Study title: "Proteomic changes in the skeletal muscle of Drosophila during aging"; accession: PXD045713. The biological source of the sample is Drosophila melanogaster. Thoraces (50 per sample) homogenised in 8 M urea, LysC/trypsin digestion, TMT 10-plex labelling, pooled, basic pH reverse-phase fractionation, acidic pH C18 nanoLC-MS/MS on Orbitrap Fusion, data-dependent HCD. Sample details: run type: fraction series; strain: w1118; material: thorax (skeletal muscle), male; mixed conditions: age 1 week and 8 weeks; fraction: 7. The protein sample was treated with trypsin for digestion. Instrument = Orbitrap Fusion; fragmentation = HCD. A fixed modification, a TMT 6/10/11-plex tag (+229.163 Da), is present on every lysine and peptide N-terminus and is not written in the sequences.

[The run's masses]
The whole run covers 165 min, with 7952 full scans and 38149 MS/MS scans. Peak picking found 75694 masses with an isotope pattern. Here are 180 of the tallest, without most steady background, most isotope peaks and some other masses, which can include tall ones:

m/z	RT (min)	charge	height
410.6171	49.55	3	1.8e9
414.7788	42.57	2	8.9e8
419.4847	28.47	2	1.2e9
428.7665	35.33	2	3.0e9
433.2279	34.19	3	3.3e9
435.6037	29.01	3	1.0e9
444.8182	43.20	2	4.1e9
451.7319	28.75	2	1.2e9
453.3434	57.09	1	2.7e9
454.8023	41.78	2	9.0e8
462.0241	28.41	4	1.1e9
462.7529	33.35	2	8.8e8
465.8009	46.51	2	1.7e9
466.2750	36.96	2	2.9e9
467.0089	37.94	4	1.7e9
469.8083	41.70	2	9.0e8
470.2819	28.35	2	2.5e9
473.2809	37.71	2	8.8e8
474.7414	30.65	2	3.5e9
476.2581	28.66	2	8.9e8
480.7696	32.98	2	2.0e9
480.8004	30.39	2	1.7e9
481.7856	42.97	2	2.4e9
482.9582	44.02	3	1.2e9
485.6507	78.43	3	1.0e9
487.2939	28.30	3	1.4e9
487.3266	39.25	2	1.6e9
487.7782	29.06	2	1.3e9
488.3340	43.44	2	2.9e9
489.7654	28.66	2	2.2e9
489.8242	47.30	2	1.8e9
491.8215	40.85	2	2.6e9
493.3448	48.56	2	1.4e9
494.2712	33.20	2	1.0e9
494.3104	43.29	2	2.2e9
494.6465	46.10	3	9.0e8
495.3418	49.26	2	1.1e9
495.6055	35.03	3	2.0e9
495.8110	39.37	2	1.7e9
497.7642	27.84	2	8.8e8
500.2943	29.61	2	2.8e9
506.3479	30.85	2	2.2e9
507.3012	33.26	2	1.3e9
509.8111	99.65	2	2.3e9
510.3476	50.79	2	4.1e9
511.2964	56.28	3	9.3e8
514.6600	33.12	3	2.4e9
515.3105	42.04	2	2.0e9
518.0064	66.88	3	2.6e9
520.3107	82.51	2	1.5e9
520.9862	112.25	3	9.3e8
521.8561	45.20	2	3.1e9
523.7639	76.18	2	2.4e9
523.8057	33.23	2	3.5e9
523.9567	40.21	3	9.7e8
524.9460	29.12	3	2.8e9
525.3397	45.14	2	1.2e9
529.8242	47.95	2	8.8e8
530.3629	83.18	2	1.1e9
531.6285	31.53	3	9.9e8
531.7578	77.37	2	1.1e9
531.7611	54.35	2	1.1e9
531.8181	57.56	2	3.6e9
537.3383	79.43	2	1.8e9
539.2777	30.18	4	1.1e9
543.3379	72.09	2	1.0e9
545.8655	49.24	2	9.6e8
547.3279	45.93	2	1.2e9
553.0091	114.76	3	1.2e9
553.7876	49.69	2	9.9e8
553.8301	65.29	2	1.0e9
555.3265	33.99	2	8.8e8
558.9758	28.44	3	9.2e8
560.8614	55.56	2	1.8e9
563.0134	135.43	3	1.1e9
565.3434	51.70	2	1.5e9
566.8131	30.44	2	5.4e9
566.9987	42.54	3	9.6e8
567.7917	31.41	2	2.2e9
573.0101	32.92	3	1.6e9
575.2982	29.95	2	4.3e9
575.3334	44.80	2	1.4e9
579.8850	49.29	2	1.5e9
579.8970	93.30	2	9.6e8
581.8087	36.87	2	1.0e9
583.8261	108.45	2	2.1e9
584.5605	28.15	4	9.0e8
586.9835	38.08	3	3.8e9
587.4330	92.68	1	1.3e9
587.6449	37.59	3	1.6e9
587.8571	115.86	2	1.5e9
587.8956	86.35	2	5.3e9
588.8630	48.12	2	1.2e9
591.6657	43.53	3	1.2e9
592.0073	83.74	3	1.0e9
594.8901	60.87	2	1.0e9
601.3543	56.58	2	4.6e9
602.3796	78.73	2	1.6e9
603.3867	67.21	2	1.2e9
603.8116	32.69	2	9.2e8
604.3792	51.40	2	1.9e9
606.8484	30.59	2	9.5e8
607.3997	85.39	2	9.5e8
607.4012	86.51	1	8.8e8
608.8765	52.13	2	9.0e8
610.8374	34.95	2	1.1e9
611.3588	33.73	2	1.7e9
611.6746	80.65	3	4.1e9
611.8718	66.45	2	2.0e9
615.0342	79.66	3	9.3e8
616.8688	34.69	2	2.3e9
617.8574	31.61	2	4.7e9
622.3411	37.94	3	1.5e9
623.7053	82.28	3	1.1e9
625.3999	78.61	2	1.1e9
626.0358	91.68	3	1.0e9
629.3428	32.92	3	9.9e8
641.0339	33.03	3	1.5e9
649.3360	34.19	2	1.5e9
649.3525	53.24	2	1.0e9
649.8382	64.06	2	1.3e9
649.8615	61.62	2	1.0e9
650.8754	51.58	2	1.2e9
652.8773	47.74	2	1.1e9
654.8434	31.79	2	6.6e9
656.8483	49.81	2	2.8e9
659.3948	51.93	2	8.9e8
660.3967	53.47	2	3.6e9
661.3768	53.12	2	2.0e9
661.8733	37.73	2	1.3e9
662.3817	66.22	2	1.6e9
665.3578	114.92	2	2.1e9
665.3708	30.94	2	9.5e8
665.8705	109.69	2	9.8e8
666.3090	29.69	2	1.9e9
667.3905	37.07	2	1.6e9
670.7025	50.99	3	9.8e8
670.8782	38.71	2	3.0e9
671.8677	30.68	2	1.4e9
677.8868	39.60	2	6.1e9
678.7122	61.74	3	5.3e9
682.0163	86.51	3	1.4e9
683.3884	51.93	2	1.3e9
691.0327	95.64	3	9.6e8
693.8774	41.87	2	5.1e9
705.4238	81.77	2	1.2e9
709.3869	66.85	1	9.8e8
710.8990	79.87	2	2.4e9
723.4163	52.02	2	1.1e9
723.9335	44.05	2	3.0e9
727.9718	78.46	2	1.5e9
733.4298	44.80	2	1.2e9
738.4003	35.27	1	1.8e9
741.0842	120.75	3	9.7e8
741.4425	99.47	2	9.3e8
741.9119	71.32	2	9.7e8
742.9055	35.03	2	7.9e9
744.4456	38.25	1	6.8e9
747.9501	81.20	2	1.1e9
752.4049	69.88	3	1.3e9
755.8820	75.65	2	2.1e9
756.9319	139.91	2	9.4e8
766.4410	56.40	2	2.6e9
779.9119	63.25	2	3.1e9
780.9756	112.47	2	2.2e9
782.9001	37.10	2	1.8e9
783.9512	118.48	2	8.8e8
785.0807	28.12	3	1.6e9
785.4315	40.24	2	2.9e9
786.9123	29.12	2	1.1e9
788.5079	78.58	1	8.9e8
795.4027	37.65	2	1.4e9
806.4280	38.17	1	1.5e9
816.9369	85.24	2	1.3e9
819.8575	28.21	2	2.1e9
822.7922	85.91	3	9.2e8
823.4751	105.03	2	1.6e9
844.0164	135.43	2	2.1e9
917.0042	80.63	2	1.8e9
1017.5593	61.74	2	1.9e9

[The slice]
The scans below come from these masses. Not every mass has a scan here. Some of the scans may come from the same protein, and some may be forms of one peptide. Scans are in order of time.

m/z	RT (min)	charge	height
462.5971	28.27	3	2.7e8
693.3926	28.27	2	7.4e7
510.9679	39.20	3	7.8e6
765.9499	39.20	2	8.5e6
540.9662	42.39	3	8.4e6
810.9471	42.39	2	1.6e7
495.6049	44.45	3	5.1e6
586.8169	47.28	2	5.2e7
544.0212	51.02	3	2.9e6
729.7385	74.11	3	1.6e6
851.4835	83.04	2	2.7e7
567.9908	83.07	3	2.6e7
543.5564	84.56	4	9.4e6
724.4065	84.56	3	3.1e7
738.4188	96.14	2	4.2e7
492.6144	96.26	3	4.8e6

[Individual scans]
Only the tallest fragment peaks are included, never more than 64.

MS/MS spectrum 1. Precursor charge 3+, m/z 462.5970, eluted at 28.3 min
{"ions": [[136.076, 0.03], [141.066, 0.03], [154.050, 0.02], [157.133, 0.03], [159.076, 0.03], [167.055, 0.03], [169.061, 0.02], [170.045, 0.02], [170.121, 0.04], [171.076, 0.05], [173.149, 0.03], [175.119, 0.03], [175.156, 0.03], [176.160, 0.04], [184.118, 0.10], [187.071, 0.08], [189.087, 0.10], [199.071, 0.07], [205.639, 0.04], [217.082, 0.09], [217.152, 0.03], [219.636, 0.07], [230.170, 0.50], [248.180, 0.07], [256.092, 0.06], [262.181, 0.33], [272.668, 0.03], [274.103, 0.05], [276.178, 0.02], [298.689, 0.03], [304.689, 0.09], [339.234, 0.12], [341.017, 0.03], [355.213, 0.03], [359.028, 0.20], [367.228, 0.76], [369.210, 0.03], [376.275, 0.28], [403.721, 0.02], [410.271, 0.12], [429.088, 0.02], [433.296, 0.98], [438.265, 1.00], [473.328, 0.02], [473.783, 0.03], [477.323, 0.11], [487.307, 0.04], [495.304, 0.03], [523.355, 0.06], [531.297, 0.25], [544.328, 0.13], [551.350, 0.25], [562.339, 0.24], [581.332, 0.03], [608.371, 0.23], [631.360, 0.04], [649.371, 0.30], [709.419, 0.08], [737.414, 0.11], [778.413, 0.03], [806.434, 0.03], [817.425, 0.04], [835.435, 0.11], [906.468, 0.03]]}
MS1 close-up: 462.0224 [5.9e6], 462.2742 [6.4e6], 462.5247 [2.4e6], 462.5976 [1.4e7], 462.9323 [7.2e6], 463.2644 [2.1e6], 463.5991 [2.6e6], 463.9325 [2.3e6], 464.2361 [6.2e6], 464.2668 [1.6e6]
Assignment: HAIGESEGK (confidence 99%)
Protein: Mitochondrial proton/calcium exchanger protein (Letm1, P91927)
Peak labels:
  159.076 int(GE-CO)
  169.061 int(GE-H2O)
  184.118 b1++
  187.071 int(GE)
  189.087 int(ES-CO)
  199.071 int(ES-H2O)
  217.082 int(ES)
  217.152 y2++
  219.636 b2++
  230.170 whole tag
  256.092 int(GES-H2O)
  272.668 y3-H2O++
  274.103 int(GES)
  276.178 b3++
  304.689 b4++
  339.234 a1+
  367.228 b1+
  369.210 b5++
  376.275 y1+
  403.721 b6-H2O++
  410.271 a2+
  433.296 y2+
  438.265 b2+
  523.355 a3+
  544.328 y3-H2O+
  551.350 b3+
  562.339 y3+
  608.371 b4+
  631.360 y4-H2O+
  649.371 y4+
  709.419 a5+
  737.414 b5+
  778.413 y5+
  806.434 b6-H2O+
  817.425 y6-H2O+
  835.435 y6+

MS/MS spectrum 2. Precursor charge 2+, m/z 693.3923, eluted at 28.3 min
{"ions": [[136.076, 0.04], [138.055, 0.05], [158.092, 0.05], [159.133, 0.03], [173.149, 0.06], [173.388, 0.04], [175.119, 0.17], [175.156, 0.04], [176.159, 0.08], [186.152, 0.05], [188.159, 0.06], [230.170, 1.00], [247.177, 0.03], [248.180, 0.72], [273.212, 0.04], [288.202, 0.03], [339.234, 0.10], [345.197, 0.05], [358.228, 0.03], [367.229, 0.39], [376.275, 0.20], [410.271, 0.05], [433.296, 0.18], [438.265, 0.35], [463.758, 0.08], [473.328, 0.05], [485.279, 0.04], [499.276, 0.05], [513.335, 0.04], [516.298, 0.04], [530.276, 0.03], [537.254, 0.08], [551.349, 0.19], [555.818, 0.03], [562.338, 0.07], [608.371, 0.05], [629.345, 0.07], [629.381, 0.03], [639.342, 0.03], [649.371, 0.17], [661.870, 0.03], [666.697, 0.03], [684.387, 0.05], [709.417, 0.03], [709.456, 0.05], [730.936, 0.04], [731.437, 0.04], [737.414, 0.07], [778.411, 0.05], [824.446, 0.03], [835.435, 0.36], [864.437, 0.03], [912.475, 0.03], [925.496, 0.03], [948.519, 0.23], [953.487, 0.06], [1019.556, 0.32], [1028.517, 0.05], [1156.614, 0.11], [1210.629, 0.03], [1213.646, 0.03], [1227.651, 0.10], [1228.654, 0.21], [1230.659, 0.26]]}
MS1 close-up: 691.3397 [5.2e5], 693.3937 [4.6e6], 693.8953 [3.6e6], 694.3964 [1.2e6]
Same neutral mass as scan 1, in a different charge state and at about the same time. Shared peaks include that scan's b4+, b5+, y1+, y2+, y3+, y4+, y5+ and y6+.
Assignment: HAIGESEGK (confidence 99%)
Protein: Mitochondrial proton/calcium exchanger protein (Letm1, P91927)
Peak labels:
  230.170 whole tag
  339.234 a1+
  367.229 b1+
  376.275 y1+
  410.271 a2+
  433.296 y2+
  438.265 b2+
  551.349 b3+
  562.338 y3+
  608.371 b4+
  649.371 y4+
  684.387 p-H2O++
  709.417 a5+
  737.414 b5+
  778.411 y5+
  824.446 b6+
  835.435 y6+
  925.496 a7+
  948.519 y7+
  953.487 b7+
  1019.556 y8+

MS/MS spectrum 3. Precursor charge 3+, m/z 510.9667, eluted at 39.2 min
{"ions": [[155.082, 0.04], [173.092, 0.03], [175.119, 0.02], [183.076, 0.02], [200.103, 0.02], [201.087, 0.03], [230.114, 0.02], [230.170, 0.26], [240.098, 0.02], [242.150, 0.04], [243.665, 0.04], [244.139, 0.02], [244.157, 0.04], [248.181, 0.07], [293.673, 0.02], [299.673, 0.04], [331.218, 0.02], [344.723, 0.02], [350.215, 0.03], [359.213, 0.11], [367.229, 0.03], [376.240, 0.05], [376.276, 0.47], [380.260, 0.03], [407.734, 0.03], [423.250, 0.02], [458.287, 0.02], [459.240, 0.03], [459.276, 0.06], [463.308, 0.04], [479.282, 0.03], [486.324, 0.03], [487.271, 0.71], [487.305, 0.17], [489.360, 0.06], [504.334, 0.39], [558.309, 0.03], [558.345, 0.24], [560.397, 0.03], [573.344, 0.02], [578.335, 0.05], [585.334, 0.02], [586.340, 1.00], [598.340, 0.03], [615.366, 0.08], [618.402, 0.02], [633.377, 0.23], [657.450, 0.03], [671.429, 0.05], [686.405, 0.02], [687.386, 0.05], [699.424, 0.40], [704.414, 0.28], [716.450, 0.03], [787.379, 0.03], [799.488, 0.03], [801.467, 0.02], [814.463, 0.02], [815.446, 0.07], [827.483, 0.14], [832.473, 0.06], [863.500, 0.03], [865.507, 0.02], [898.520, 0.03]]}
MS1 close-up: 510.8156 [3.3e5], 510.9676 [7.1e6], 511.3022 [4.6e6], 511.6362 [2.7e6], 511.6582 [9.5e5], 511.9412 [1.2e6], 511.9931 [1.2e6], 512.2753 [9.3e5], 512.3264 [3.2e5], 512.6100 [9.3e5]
Assignment: EQVLQAEQK (confidence 99%)
Protein: Mitochondrial proton/calcium exchanger protein (Letm1, P91927)
Peak labels:
  173.092 int(AE-CO)
  183.076 int(AE-H2O)
  200.103 int(QA)
  201.087 int(AE)
  230.170 whole tag
  242.150 int(LQ)
  244.157 y2-NH3++
  331.218 a1+
  359.213 b1+
  376.276 y1+
  407.734 y5-H2O++
  459.276 a2+
  486.324 y2-H2O+
  487.271 b2+
  487.305 y2-NH3+
  504.334 y2+
  558.345 a3+
  578.335 y8-NH3++
  586.340 b3+
  615.366 y3-H2O+
  633.377 y3+
  671.429 a4+
  686.405 y4-H2O+
  687.386 y4-NH3+
  699.424 b4+
  704.414 y4+
  799.488 a5+
  814.463 y5-H2O+
  815.446 y5-NH3+
  827.483 b5+
  832.473 y5+
  898.520 b6+

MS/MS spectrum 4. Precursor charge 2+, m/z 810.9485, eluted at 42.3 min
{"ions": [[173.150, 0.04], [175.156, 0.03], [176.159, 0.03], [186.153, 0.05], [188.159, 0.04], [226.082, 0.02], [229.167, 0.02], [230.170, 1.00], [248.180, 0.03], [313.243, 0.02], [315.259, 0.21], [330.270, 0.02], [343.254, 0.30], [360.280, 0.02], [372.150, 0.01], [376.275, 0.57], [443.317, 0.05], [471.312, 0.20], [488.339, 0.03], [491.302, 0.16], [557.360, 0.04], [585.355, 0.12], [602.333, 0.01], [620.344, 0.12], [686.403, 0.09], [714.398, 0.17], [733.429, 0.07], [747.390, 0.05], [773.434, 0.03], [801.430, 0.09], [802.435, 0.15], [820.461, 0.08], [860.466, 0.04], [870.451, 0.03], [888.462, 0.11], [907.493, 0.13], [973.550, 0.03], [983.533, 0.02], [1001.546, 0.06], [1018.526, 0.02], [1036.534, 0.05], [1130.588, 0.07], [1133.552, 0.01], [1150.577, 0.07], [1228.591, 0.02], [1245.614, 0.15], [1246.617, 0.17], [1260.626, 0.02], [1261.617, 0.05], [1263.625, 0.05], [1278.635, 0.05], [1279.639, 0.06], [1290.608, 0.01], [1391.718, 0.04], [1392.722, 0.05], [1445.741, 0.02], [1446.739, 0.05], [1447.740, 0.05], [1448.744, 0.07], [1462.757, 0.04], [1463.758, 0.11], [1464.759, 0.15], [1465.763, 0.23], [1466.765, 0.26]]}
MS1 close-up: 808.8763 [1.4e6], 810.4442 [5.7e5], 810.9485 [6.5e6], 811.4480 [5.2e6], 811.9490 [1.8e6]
Assignment: LQNESSLEDK (confidence 99%)
Protein: FI16717p1 (CG4957-RA, H0RNF4)
Peak labels:
  230.170 whole tag
  315.259 a1+
  343.254 b1+
  372.150 int(QNE)
  376.275 y1+
  443.317 a2+
  471.312 b2+
  491.302 y2+
  557.360 a3+
  585.355 b3+
  602.333 y3-H2O+
  620.344 y3+
  686.403 a4+
  714.398 b4+
  733.429 y4+
  773.434 a5+
  801.430 b5+
  802.435 p-NH3++
  820.461 y5+
  860.466 a6+
  870.451 b6-H2O+
  888.462 b6+
  907.493 y6+
  973.550 a7+
  983.533 b7-H2O+
  1001.546 b7+
  1018.526 y7-H2O+
  1036.534 y7+
  1130.588 b8+
  1133.552 y8-NH3+
  1150.577 y8+
  1228.591 b9-NH3+
  1245.614 b9+
  1246.617 b9+ 13C
  1260.626 y9-H2O+
  1261.617 y9-NH3+
  1278.635 y9+
  1279.639 y9+ 13C

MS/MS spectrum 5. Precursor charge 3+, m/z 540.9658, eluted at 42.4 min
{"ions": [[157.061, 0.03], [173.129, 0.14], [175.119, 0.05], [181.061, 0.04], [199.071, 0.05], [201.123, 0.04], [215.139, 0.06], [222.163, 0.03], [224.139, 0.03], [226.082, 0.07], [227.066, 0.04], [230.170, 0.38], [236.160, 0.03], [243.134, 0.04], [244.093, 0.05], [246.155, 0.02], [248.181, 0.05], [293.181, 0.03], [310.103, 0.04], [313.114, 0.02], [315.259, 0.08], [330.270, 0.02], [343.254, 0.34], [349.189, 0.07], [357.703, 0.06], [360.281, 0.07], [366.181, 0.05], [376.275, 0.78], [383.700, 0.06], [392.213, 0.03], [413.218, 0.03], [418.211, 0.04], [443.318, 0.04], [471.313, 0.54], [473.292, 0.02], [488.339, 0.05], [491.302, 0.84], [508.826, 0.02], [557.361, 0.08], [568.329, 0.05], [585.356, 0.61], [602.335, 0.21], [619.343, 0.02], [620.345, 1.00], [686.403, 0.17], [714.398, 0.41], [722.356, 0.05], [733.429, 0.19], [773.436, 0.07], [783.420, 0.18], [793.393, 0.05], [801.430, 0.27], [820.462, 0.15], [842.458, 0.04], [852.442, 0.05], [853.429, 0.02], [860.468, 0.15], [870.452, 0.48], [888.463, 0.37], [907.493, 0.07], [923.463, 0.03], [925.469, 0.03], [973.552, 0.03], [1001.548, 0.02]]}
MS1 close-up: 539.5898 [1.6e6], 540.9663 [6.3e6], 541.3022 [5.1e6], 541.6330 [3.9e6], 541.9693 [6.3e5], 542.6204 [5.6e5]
The same neutral mass as scan 4, in a different charge state and at about the same time. Shared peaks include scan 4's b6+, b7+, y1+, y2+, y3+, y4+, y5+ and y6+.
Assignment: LQNESSLEDK (confidence 99%)
Protein: FI16717p1 (CG4957-RA, H0RNF4)
Peak labels:
  173.129 int(SL-CO)
  201.123 int(SL)
  215.139 int(LE-CO)
  226.082 int(NE-H2O)
  230.170 whole tag
  243.134 int(LE)
  244.093 int(NE)
  246.155 y2++
  315.259 a1+
  343.254 b1+
  376.275 y1+
  443.318 a2+
  471.313 b2+
  473.292 y2-H2O+
  491.302 y2+
  557.361 a3+
  568.329 b3-NH3+
  585.356 b3+
  602.335 y3-H2O+
  620.345 y3+
  686.403 a4+
  714.398 b4+
  733.429 y4+
  773.436 a5+
  783.420 b5-H2O+
  801.430 b5+
  820.462 y5+
  860.468 a6+
  870.452 b6-H2O+
  888.463 b6+
  907.493 y6+
  973.552 a7+
  1001.548 b7+

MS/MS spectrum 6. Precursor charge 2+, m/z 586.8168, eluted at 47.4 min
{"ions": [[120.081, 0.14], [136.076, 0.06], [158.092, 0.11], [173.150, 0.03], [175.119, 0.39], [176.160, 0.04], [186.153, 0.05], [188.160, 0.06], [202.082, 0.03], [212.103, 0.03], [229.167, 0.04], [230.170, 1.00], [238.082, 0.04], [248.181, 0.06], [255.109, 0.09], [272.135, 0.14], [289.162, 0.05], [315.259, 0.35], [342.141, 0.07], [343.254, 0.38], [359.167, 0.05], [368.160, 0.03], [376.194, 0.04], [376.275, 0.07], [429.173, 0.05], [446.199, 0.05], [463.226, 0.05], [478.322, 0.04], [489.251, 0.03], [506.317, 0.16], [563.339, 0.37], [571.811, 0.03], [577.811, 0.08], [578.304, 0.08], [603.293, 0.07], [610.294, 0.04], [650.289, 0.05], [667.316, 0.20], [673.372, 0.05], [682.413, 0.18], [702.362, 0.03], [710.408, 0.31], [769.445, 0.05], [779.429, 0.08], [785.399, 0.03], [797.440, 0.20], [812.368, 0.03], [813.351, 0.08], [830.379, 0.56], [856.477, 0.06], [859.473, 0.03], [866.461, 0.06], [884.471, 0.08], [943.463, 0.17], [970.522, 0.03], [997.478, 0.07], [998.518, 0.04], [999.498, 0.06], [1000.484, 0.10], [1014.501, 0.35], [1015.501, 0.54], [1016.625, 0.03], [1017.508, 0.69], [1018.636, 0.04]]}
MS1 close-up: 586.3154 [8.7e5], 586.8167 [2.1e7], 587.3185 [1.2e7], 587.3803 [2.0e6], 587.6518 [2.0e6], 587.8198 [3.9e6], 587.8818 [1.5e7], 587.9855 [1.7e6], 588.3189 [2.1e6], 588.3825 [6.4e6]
Assignment: IYGFSSNR (confidence 99%)
Protein: GH20621p (Jhbp13, Q9VK12)
Peak labels:
  120.081 immonium F
  136.076 immonium Y
  158.092 y1-NH3+
  175.119 y1+
  202.082 int(SN)
  230.170 whole tag
  272.135 y2-NH3+
  289.162 y2+
  315.259 a1+
  343.254 b1+
  359.167 y3-NH3+
  368.160 int(YGF)
  376.194 y3+
  446.199 y4-NH3+
  463.226 y4+
  478.322 a2+
  506.317 b2+
  563.339 b3+
  577.811 p-H2O++
  578.304 p-NH3++
  610.294 y5+
  650.289 y6-NH3+
  667.316 y6+
  682.413 a4+
  710.408 b4+
  769.445 a5+
  779.429 b5-H2O+
  797.440 b5+
  812.368 y7-H2O+
  813.351 y7-NH3+
  830.379 y7+
  856.477 a6+
  866.461 b6-H2O+
  884.471 b6+
  970.522 a7+
  998.518 b7+

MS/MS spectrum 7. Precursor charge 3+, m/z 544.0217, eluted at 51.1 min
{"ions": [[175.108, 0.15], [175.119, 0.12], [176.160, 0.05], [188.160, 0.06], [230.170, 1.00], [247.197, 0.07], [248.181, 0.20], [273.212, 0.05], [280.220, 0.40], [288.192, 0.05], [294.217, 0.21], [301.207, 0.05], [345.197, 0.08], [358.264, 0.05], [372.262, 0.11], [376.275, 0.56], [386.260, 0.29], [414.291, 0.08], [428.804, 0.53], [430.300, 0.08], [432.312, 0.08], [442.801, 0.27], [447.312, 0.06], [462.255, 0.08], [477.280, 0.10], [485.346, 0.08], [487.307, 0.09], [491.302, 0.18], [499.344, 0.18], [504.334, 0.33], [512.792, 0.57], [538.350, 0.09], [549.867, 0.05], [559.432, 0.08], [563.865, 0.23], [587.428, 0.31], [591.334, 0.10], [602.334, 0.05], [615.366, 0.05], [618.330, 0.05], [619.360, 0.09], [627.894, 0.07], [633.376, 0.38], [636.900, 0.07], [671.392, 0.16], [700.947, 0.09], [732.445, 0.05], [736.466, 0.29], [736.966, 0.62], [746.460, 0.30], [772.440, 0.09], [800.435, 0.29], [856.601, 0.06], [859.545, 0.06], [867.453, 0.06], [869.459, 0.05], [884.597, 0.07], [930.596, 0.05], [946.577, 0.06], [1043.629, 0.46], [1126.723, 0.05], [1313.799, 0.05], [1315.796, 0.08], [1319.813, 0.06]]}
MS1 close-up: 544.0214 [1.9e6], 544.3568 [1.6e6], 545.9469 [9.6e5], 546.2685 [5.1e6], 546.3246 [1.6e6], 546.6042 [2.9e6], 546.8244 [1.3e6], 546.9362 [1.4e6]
Assignment: KPSILEQK (confidence 99%)
Protein: Nucleosome-remodeling factor subunit NURF301 (E(bx), Q9W0T1)
Peak labels:
  230.170 whole tag
  294.217 b1++
  358.264 y1-H2O+
  376.275 y1+
  386.260 b3++
  442.801 b4++
  487.307 y2-NH3+
  499.344 b5++
  504.334 y2+
  538.350 p-NH3+++
  559.432 a1+
  563.865 b6++
  587.428 b1+
  615.366 y3-H2O+
  627.894 b7++
  633.376 y3+
  746.460 y4+
  856.601 a4+
  859.545 y5+
  884.597 b4+
  946.577 y6+
  1043.629 y7+
  1126.723 b6+

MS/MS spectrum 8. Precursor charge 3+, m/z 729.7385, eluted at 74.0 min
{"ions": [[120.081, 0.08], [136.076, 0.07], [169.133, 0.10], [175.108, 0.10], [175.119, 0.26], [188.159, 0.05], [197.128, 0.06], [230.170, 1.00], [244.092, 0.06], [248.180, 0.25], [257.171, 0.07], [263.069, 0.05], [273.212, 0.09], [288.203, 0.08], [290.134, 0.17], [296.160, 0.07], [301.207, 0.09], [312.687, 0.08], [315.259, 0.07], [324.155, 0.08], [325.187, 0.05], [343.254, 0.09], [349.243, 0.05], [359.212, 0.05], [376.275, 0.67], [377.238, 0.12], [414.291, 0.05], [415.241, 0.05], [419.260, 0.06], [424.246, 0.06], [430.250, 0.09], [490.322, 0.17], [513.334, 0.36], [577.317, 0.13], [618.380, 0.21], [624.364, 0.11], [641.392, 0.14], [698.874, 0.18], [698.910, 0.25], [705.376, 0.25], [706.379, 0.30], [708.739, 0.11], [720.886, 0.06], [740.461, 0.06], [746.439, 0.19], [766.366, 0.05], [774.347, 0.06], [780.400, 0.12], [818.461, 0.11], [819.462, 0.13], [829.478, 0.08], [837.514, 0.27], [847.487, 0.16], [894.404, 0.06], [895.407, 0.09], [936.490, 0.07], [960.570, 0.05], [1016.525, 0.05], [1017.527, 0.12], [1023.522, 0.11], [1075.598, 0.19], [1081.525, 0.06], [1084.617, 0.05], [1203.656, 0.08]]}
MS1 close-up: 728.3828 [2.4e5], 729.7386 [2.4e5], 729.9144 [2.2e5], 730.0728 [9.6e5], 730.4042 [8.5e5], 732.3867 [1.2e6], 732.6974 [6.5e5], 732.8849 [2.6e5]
Assignment: FLQQTLDQM(ox)PVQHK (confidence 99%)
Protein: Mitochondrial proton/calcium exchanger protein (Letm1, P91927)
Peak labels:
  120.081 immonium F
  230.170 whole tag
  257.171 y2++
  312.687 y3-NH3++
  325.187 int(PVQ)
  349.243 a1+
  376.275 y1+
  377.238 b1+
  419.260 y5++
  490.322 b2+
  513.334 y2+
  618.380 b3+
  624.364 y3-NH3+
  641.392 y3+
  740.461 y4+
  746.439 b4+
  829.478 b5-H2O+
  837.514 y5+
  847.487 b5+
  960.570 b6+
  1075.598 b7+
  1203.656 b8+

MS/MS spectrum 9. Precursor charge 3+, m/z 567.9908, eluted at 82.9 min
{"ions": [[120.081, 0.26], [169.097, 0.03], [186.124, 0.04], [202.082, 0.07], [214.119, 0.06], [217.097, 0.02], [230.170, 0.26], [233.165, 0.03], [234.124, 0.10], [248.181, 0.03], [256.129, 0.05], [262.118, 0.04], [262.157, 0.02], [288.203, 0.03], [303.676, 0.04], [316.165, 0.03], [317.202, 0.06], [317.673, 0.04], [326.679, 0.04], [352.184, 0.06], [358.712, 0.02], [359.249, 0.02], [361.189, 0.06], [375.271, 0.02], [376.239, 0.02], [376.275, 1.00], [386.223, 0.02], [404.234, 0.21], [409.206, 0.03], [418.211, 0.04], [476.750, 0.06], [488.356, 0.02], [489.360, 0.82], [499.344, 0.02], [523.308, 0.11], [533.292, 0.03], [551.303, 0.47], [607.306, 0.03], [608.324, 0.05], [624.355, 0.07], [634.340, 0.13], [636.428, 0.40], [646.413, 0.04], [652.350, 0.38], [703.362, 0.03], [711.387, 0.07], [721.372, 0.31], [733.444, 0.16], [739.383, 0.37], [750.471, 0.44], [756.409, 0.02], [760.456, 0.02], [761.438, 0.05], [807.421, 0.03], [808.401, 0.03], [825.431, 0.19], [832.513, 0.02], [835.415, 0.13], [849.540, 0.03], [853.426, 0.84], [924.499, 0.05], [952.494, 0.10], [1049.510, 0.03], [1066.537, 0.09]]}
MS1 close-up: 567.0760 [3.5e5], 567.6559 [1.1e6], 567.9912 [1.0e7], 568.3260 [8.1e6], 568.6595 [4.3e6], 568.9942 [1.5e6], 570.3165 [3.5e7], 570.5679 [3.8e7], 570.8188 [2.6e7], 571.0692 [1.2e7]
Assignment: SSFTSNVNFLK (confidence 99%)
Protein: Synapsin, isoform D (Syn, E2QCY9)
Peak labels:
  120.081 immonium F
  186.124 int(NV-CO)
  202.082 int(SN)
  214.119 int(NV)
  230.170 whole tag
  234.124 int(NF-CO)
  262.118 int(NF)
  317.202 b1+
  359.249 y1-NH3+
  361.189 int(VNF)
  376.239 a2+
  376.275 y1+
  386.223 b2-H2O+
  404.234 b2+
  489.360 y2+
  523.308 a3+
  533.292 b3-H2O+
  551.303 b3+
  624.355 a4+
  634.340 b4-H2O+
  636.428 y3+
  652.350 b4+
  711.387 a5+
  721.372 b5-H2O+
  733.444 y4-NH3+
  739.383 b5+
  750.471 y4+
  825.431 a6+
  832.513 y5-NH3+
  835.415 b6-H2O+
  849.540 y5+
  853.426 b6+
  924.499 a7+
  952.494 b7+
  1049.510 b8-NH3+
  1066.537 b8+

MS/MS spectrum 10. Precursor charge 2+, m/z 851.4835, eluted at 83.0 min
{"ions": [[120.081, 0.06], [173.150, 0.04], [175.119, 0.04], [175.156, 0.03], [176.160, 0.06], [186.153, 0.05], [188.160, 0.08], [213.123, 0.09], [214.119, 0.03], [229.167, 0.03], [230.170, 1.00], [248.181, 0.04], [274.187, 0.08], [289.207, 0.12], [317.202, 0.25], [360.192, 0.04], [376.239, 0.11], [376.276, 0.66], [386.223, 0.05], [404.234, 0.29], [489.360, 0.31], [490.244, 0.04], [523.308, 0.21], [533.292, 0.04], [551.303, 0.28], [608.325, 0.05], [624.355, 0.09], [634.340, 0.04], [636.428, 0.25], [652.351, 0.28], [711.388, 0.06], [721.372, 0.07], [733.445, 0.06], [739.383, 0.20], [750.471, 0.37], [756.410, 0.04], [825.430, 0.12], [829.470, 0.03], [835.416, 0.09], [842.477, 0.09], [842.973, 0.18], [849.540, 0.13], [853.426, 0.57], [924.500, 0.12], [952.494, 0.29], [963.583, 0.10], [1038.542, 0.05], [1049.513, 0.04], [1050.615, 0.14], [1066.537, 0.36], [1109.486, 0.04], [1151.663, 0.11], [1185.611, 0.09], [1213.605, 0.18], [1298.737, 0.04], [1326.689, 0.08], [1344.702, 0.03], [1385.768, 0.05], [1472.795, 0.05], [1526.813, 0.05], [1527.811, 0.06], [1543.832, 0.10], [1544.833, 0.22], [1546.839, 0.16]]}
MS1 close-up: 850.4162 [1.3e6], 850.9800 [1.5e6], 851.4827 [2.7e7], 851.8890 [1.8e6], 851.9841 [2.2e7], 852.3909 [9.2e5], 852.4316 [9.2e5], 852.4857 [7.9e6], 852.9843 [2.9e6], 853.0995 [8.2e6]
The same neutral mass as scan 9, in a different charge state and at about the same time. Recurring here: that scan's b6+, b7+, b8+, y1+, y2+, y3+, y4+ and y5+.
Assignment: SSFTSNVNFLK (confidence 99%)
Protein: Synapsin, isoform D (Syn, E2QCY9)
Peak labels:
  120.081 immonium F
  214.119 int(NV)
  230.170 whole tag
  289.207 a1+
  317.202 b1+
  376.239 a2+
  376.276 y1+
  386.223 b2-H2O+
  404.234 b2+
  489.360 y2+
  523.308 a3+
  533.292 b3-H2O+
  551.303 b3+
  624.355 a4+
  634.340 b4-H2O+
  636.428 y3+
  652.351 b4+
  711.388 a5+
  721.372 b5-H2O+
  733.445 y4-NH3+
  739.383 b5+
  750.471 y4+
  825.430 a6+
  835.416 b6-H2O+
  842.477 p-H2O++
  842.973 p-NH3++
  849.540 y5+
  853.426 b6+
  924.500 a7+
  952.494 b7+
  963.583 y6+
  1038.542 a8+
  1049.513 b8-NH3+
  1050.615 y7+
  1066.537 b8+
  1151.663 y8+
  1185.611 a9+
  1213.605 b9+
  1298.737 y9+
  1326.689 b10+
  1385.768 y10+

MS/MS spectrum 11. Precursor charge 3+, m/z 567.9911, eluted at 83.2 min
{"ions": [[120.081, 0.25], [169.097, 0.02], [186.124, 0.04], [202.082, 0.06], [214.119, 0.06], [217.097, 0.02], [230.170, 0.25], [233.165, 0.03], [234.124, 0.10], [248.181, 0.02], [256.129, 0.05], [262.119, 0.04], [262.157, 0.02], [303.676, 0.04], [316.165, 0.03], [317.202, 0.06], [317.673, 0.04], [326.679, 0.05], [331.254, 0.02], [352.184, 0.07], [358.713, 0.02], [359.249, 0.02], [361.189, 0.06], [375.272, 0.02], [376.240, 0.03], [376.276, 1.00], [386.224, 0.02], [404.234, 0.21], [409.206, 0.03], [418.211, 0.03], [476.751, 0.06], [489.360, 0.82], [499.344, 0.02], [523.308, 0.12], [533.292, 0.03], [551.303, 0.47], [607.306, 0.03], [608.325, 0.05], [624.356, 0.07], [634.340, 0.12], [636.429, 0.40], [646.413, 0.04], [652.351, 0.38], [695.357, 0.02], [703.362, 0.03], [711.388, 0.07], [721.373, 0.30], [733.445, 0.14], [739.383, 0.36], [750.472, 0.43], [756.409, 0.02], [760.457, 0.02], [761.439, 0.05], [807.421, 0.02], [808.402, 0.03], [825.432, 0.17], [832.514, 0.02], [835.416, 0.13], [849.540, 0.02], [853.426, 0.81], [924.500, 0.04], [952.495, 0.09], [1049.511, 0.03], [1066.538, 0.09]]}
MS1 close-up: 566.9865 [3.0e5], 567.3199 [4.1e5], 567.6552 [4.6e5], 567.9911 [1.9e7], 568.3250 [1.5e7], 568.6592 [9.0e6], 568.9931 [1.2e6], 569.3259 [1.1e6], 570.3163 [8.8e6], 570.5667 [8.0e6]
Same precursor as scan 9 and at about the same time. Shared peaks include that scan's b6+, b7+, b8+, y1+, y2+, y3+, y4+ and y5+.
Assignment: SSFTSNVNFLK (confidence 99%)
Protein: Synapsin, isoform D (Syn, E2QCY9)
Peak labels:
  120.081 immonium F
  186.124 int(NV-CO)
  202.082 int(SN)
  214.119 int(NV)
  230.170 whole tag
  234.124 int(NF-CO)
  262.119 int(NF)
  317.202 b1+
  359.249 y1-NH3+
  361.189 int(VNF)
  376.240 a2+
  376.276 y1+
  386.224 b2-H2O+
  404.234 b2+
  489.360 y2+
  523.308 a3+
  533.292 b3-H2O+
  551.303 b3+
  624.356 a4+
  634.340 b4-H2O+
  636.429 y3+
  652.351 b4+
  711.388 a5+
  721.373 b5-H2O+
  733.445 y4-NH3+
  739.383 b5+
  750.472 y4+
  825.432 a6+
  832.514 y5-NH3+
  835.416 b6-H2O+
  849.540 y5+
  853.426 b6+
  924.500 a7+
  952.495 b7+
  1049.511 b8-NH3+
  1066.538 b8+

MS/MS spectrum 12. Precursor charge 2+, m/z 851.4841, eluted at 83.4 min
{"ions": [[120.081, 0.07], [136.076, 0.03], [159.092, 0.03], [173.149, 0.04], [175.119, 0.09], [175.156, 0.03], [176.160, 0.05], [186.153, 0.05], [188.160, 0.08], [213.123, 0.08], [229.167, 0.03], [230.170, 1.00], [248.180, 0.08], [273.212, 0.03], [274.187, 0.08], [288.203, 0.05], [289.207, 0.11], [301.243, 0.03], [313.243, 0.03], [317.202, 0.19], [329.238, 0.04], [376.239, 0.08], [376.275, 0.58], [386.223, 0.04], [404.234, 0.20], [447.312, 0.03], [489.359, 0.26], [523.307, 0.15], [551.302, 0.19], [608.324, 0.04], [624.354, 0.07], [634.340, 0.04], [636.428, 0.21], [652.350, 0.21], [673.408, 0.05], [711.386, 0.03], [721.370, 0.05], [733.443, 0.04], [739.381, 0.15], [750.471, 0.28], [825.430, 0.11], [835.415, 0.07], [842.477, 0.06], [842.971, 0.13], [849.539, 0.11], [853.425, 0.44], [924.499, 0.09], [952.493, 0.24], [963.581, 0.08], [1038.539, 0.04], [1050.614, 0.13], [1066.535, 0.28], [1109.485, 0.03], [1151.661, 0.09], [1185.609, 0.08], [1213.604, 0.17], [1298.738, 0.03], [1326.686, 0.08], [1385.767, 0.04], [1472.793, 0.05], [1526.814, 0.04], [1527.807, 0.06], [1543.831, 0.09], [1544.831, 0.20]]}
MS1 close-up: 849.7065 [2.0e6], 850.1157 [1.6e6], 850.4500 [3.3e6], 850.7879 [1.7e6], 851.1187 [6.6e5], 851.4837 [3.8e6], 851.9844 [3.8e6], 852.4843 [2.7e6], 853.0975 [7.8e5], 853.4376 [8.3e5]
Same precursor as scan 10 and at about the same time. Recurring here: scan 10's y3+, y4+, y5+, y6+, y7+, y8+, y9+ and y10+.
Assignment: SSFTSNVNFLK (confidence 99%)
Protein: Synapsin, isoform D (Syn, E2QCY9)
Peak labels:
  120.081 immonium F
  230.170 whole tag
  289.207 a1+
  317.202 b1+
  376.239 a2+
  376.275 y1+
  386.223 b2-H2O+
  404.234 b2+
  489.359 y2+
  523.307 a3+
  551.302 b3+
  624.354 a4+
  634.340 b4-H2O+
  636.428 y3+
  652.350 b4+
  711.386 a5+
  721.370 b5-H2O+
  733.443 y4-NH3+
  739.381 b5+
  750.471 y4+
  825.430 a6+
  835.415 b6-H2O+
  842.477 p-H2O++
  842.971 p-NH3++
  849.539 y5+
  853.425 b6+
  924.499 a7+
  952.493 b7+
  963.581 y6+
  1038.539 a8+
  1050.614 y7+
  1066.535 b8+
  1151.661 y8+
  1185.609 a9+
  1213.604 b9+
  1298.738 y9+
  1326.686 b10+
  1385.767 y10+

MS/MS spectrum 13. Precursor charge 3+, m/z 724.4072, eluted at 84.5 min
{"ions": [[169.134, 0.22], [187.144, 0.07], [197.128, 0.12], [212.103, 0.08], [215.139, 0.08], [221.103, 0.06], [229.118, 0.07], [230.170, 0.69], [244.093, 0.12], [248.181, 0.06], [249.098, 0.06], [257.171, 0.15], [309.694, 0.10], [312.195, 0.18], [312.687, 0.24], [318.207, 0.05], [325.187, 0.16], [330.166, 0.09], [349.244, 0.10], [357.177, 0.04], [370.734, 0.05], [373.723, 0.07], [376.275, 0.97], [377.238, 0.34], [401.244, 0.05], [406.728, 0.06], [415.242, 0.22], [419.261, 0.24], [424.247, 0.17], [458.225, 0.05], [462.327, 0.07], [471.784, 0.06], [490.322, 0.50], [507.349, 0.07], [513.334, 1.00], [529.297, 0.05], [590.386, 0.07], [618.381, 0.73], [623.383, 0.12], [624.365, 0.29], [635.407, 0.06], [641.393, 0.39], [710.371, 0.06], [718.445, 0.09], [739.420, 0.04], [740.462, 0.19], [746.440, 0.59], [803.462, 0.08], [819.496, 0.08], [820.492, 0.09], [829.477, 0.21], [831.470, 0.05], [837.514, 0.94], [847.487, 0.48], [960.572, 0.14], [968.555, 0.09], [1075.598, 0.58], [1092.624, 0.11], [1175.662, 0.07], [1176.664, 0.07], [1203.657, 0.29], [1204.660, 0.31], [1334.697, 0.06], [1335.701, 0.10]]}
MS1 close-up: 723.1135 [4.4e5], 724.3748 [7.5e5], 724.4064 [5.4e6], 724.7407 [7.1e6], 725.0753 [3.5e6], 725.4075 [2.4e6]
Compared with scan 8, this peptide measures about 15.99 Da lighter. Shared peaks include scan 8's b8+, y1+, y2+, y2++, y3+, y4+, y5+ and y5++.
Assignment: FLQQTLDQMPVQHK (confidence 99%)
Protein: Mitochondrial proton/calcium exchanger protein (Letm1, P91927)
Peak labels:
  169.134 int(PV-CO)
  187.144 int(TL-CO)
  197.128 int(PV)
  215.139 int(TL)
  229.118 int(LD)
  230.170 whole tag
  244.093 int(DQ)
  257.171 y2++
  312.687 y3-NH3++
  325.187 int(PVQ)
  330.166 int(TLD)
  349.244 a1+
  357.177 int(LDQ)
  370.734 y4++
  376.275 y1+
  377.238 b1+
  419.261 y5++
  458.225 int(QTLD)
  462.327 a2+
  490.322 b2+
  513.334 y2+
  590.386 a3+
  618.381 b3+
  623.383 y3-H2O+
  624.365 y3-NH3+
  641.393 y3+
  718.445 a4+
  740.462 y4+
  746.440 b4+
  819.496 a5+
  820.492 y5-NH3+
  829.477 b5-H2O+
  837.514 y5+
  847.487 b5+
  960.572 b6+
  968.555 y6+
  1075.598 b7+
  1175.662 a8+
  1176.664 a8+ 13C
  1203.657 b8+
  1204.660 b8+ 13C
  1334.697 b9+
  1335.701 b9+ 13C

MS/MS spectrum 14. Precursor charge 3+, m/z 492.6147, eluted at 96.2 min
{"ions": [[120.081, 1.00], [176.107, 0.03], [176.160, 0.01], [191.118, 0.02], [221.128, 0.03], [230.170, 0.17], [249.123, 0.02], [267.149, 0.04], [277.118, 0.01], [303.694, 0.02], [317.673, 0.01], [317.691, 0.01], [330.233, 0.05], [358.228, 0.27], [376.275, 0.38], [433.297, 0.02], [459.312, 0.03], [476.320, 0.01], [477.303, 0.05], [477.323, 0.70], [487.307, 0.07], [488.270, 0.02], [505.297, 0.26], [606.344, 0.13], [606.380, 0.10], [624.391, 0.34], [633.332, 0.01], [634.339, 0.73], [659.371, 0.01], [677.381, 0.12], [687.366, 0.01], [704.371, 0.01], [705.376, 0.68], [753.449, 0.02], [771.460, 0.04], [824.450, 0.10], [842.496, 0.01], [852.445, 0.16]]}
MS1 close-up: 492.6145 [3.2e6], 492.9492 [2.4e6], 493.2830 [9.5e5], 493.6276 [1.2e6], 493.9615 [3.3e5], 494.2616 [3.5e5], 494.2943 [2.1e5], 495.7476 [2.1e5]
Assignment: QFEAFFTK (confidence 99%)
Protein: Mitochondrial proton/calcium exchanger protein (Letm1, P91927)
Peak labels:
  120.081 immonium F
  221.128 int(FT-CO)
  230.170 whole tag
  249.123 int(FT)
  277.118 int(FE)
  303.694 y3-H2O++
  330.233 a1+
  358.228 b1+
  376.275 y1+
  459.312 y2-H2O+
  477.303 a2+
  477.323 y2+
  488.270 b2-NH3+
  505.297 b2+
  606.344 a3+
  606.380 y3-H2O+
  624.391 y3+
  634.339 b3+
  677.381 a4+
  687.366 b4-H2O+
  705.376 b4+
  753.449 y4-H2O+
  771.460 y4+
  824.450 a5+
  842.496 y5+
  852.445 b5+

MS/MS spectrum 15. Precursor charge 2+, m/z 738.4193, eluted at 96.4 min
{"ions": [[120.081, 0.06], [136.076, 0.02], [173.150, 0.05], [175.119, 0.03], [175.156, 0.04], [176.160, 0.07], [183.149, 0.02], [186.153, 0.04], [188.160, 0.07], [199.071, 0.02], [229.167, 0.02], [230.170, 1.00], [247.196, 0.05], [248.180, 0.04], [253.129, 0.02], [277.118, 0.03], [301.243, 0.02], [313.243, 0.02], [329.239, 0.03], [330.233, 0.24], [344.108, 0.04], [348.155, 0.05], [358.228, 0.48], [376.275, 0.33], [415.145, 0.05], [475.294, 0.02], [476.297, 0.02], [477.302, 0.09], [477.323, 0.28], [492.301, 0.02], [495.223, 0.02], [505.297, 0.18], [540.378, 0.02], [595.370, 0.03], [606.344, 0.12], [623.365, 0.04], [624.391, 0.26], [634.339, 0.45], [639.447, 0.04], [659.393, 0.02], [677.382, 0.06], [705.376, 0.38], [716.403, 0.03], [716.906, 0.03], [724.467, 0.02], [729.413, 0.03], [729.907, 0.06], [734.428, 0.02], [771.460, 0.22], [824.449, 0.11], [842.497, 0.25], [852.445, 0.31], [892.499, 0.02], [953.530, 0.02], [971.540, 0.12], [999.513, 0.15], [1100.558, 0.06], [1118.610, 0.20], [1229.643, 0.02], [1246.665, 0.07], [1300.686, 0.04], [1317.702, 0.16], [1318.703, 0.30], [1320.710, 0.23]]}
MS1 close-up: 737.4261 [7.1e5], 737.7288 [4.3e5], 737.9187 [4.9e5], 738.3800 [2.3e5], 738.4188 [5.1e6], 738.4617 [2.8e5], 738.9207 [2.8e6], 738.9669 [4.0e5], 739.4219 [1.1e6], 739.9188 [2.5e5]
Same neutral mass as scan 14, in a different charge state and at about the same time. The peaks in common include that scan's b3+, b4+, b5+, y1+, y2+, y3+, y4+ and y5+.
Assignment: QFEAFFTK (confidence 99%)
Protein: Mitochondrial proton/calcium exchanger protein (Letm1, P91927)
Peak labels:
  120.081 immonium F
  230.170 whole tag
  277.118 int(FE)
  330.233 a1+
  348.155 int(FEA)
  358.228 b1+
  376.275 y1+
  477.302 a2+
  477.323 y2+
  495.223 int(FEAF)
  505.297 b2+
  606.344 a3+
  624.391 y3+
  634.339 b3+
  677.382 a4+
  705.376 b4+
  729.413 p-H2O++
  729.907 p-NH3++
  771.460 y4+
  824.449 a5+
  842.497 y5+
  852.445 b5+
  953.530 y6-H2O+
  971.540 y6+
  999.513 b6+
  1100.558 b7+
  1118.610 y7+

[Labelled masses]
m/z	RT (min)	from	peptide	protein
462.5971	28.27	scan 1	HAIGESEGK	Letm1
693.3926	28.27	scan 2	HAIGESEGK	Letm1
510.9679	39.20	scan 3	EQVLQAEQK	Letm1
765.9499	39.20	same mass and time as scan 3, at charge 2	EQVLQAEQK	Letm1
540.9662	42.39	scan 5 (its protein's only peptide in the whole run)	LQNESSLEDK	FI16717p1 (H0RNF4) (rests on one peptide)
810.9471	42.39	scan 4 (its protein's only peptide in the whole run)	LQNESSLEDK	FI16717p1 (H0RNF4) (rests on one peptide)
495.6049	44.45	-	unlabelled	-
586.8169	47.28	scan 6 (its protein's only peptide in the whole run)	IYGFSSNR	Jhbp13 (rests on one peptide)
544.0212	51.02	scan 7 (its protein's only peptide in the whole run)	KPSILEQK	E(bx) (rests on one peptide)
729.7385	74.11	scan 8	FLQQTLDQM(ox)PVQHK	Letm1
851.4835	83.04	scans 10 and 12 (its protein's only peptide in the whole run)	SSFTSNVNFLK	Syn (rests on one peptide)
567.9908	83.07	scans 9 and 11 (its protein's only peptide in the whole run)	SSFTSNVNFLK	Syn (rests on one peptide)
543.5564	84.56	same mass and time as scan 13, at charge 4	FLQQTLDQMPVQHK	Letm1
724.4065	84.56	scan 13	FLQQTLDQMPVQHK	Letm1
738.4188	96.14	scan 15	QFEAFFTK	Letm1
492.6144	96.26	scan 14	QFEAFFTK	Letm1

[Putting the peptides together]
- Scans 1, 2, 3, 8, 13, 14 and 15: 4 peptides of Mitochondrial proton/calcium exchanger protein (Letm1, P91927). These scans cover residues 291-304, 313-320, 478-486 and 824-832 of its 1013 residues.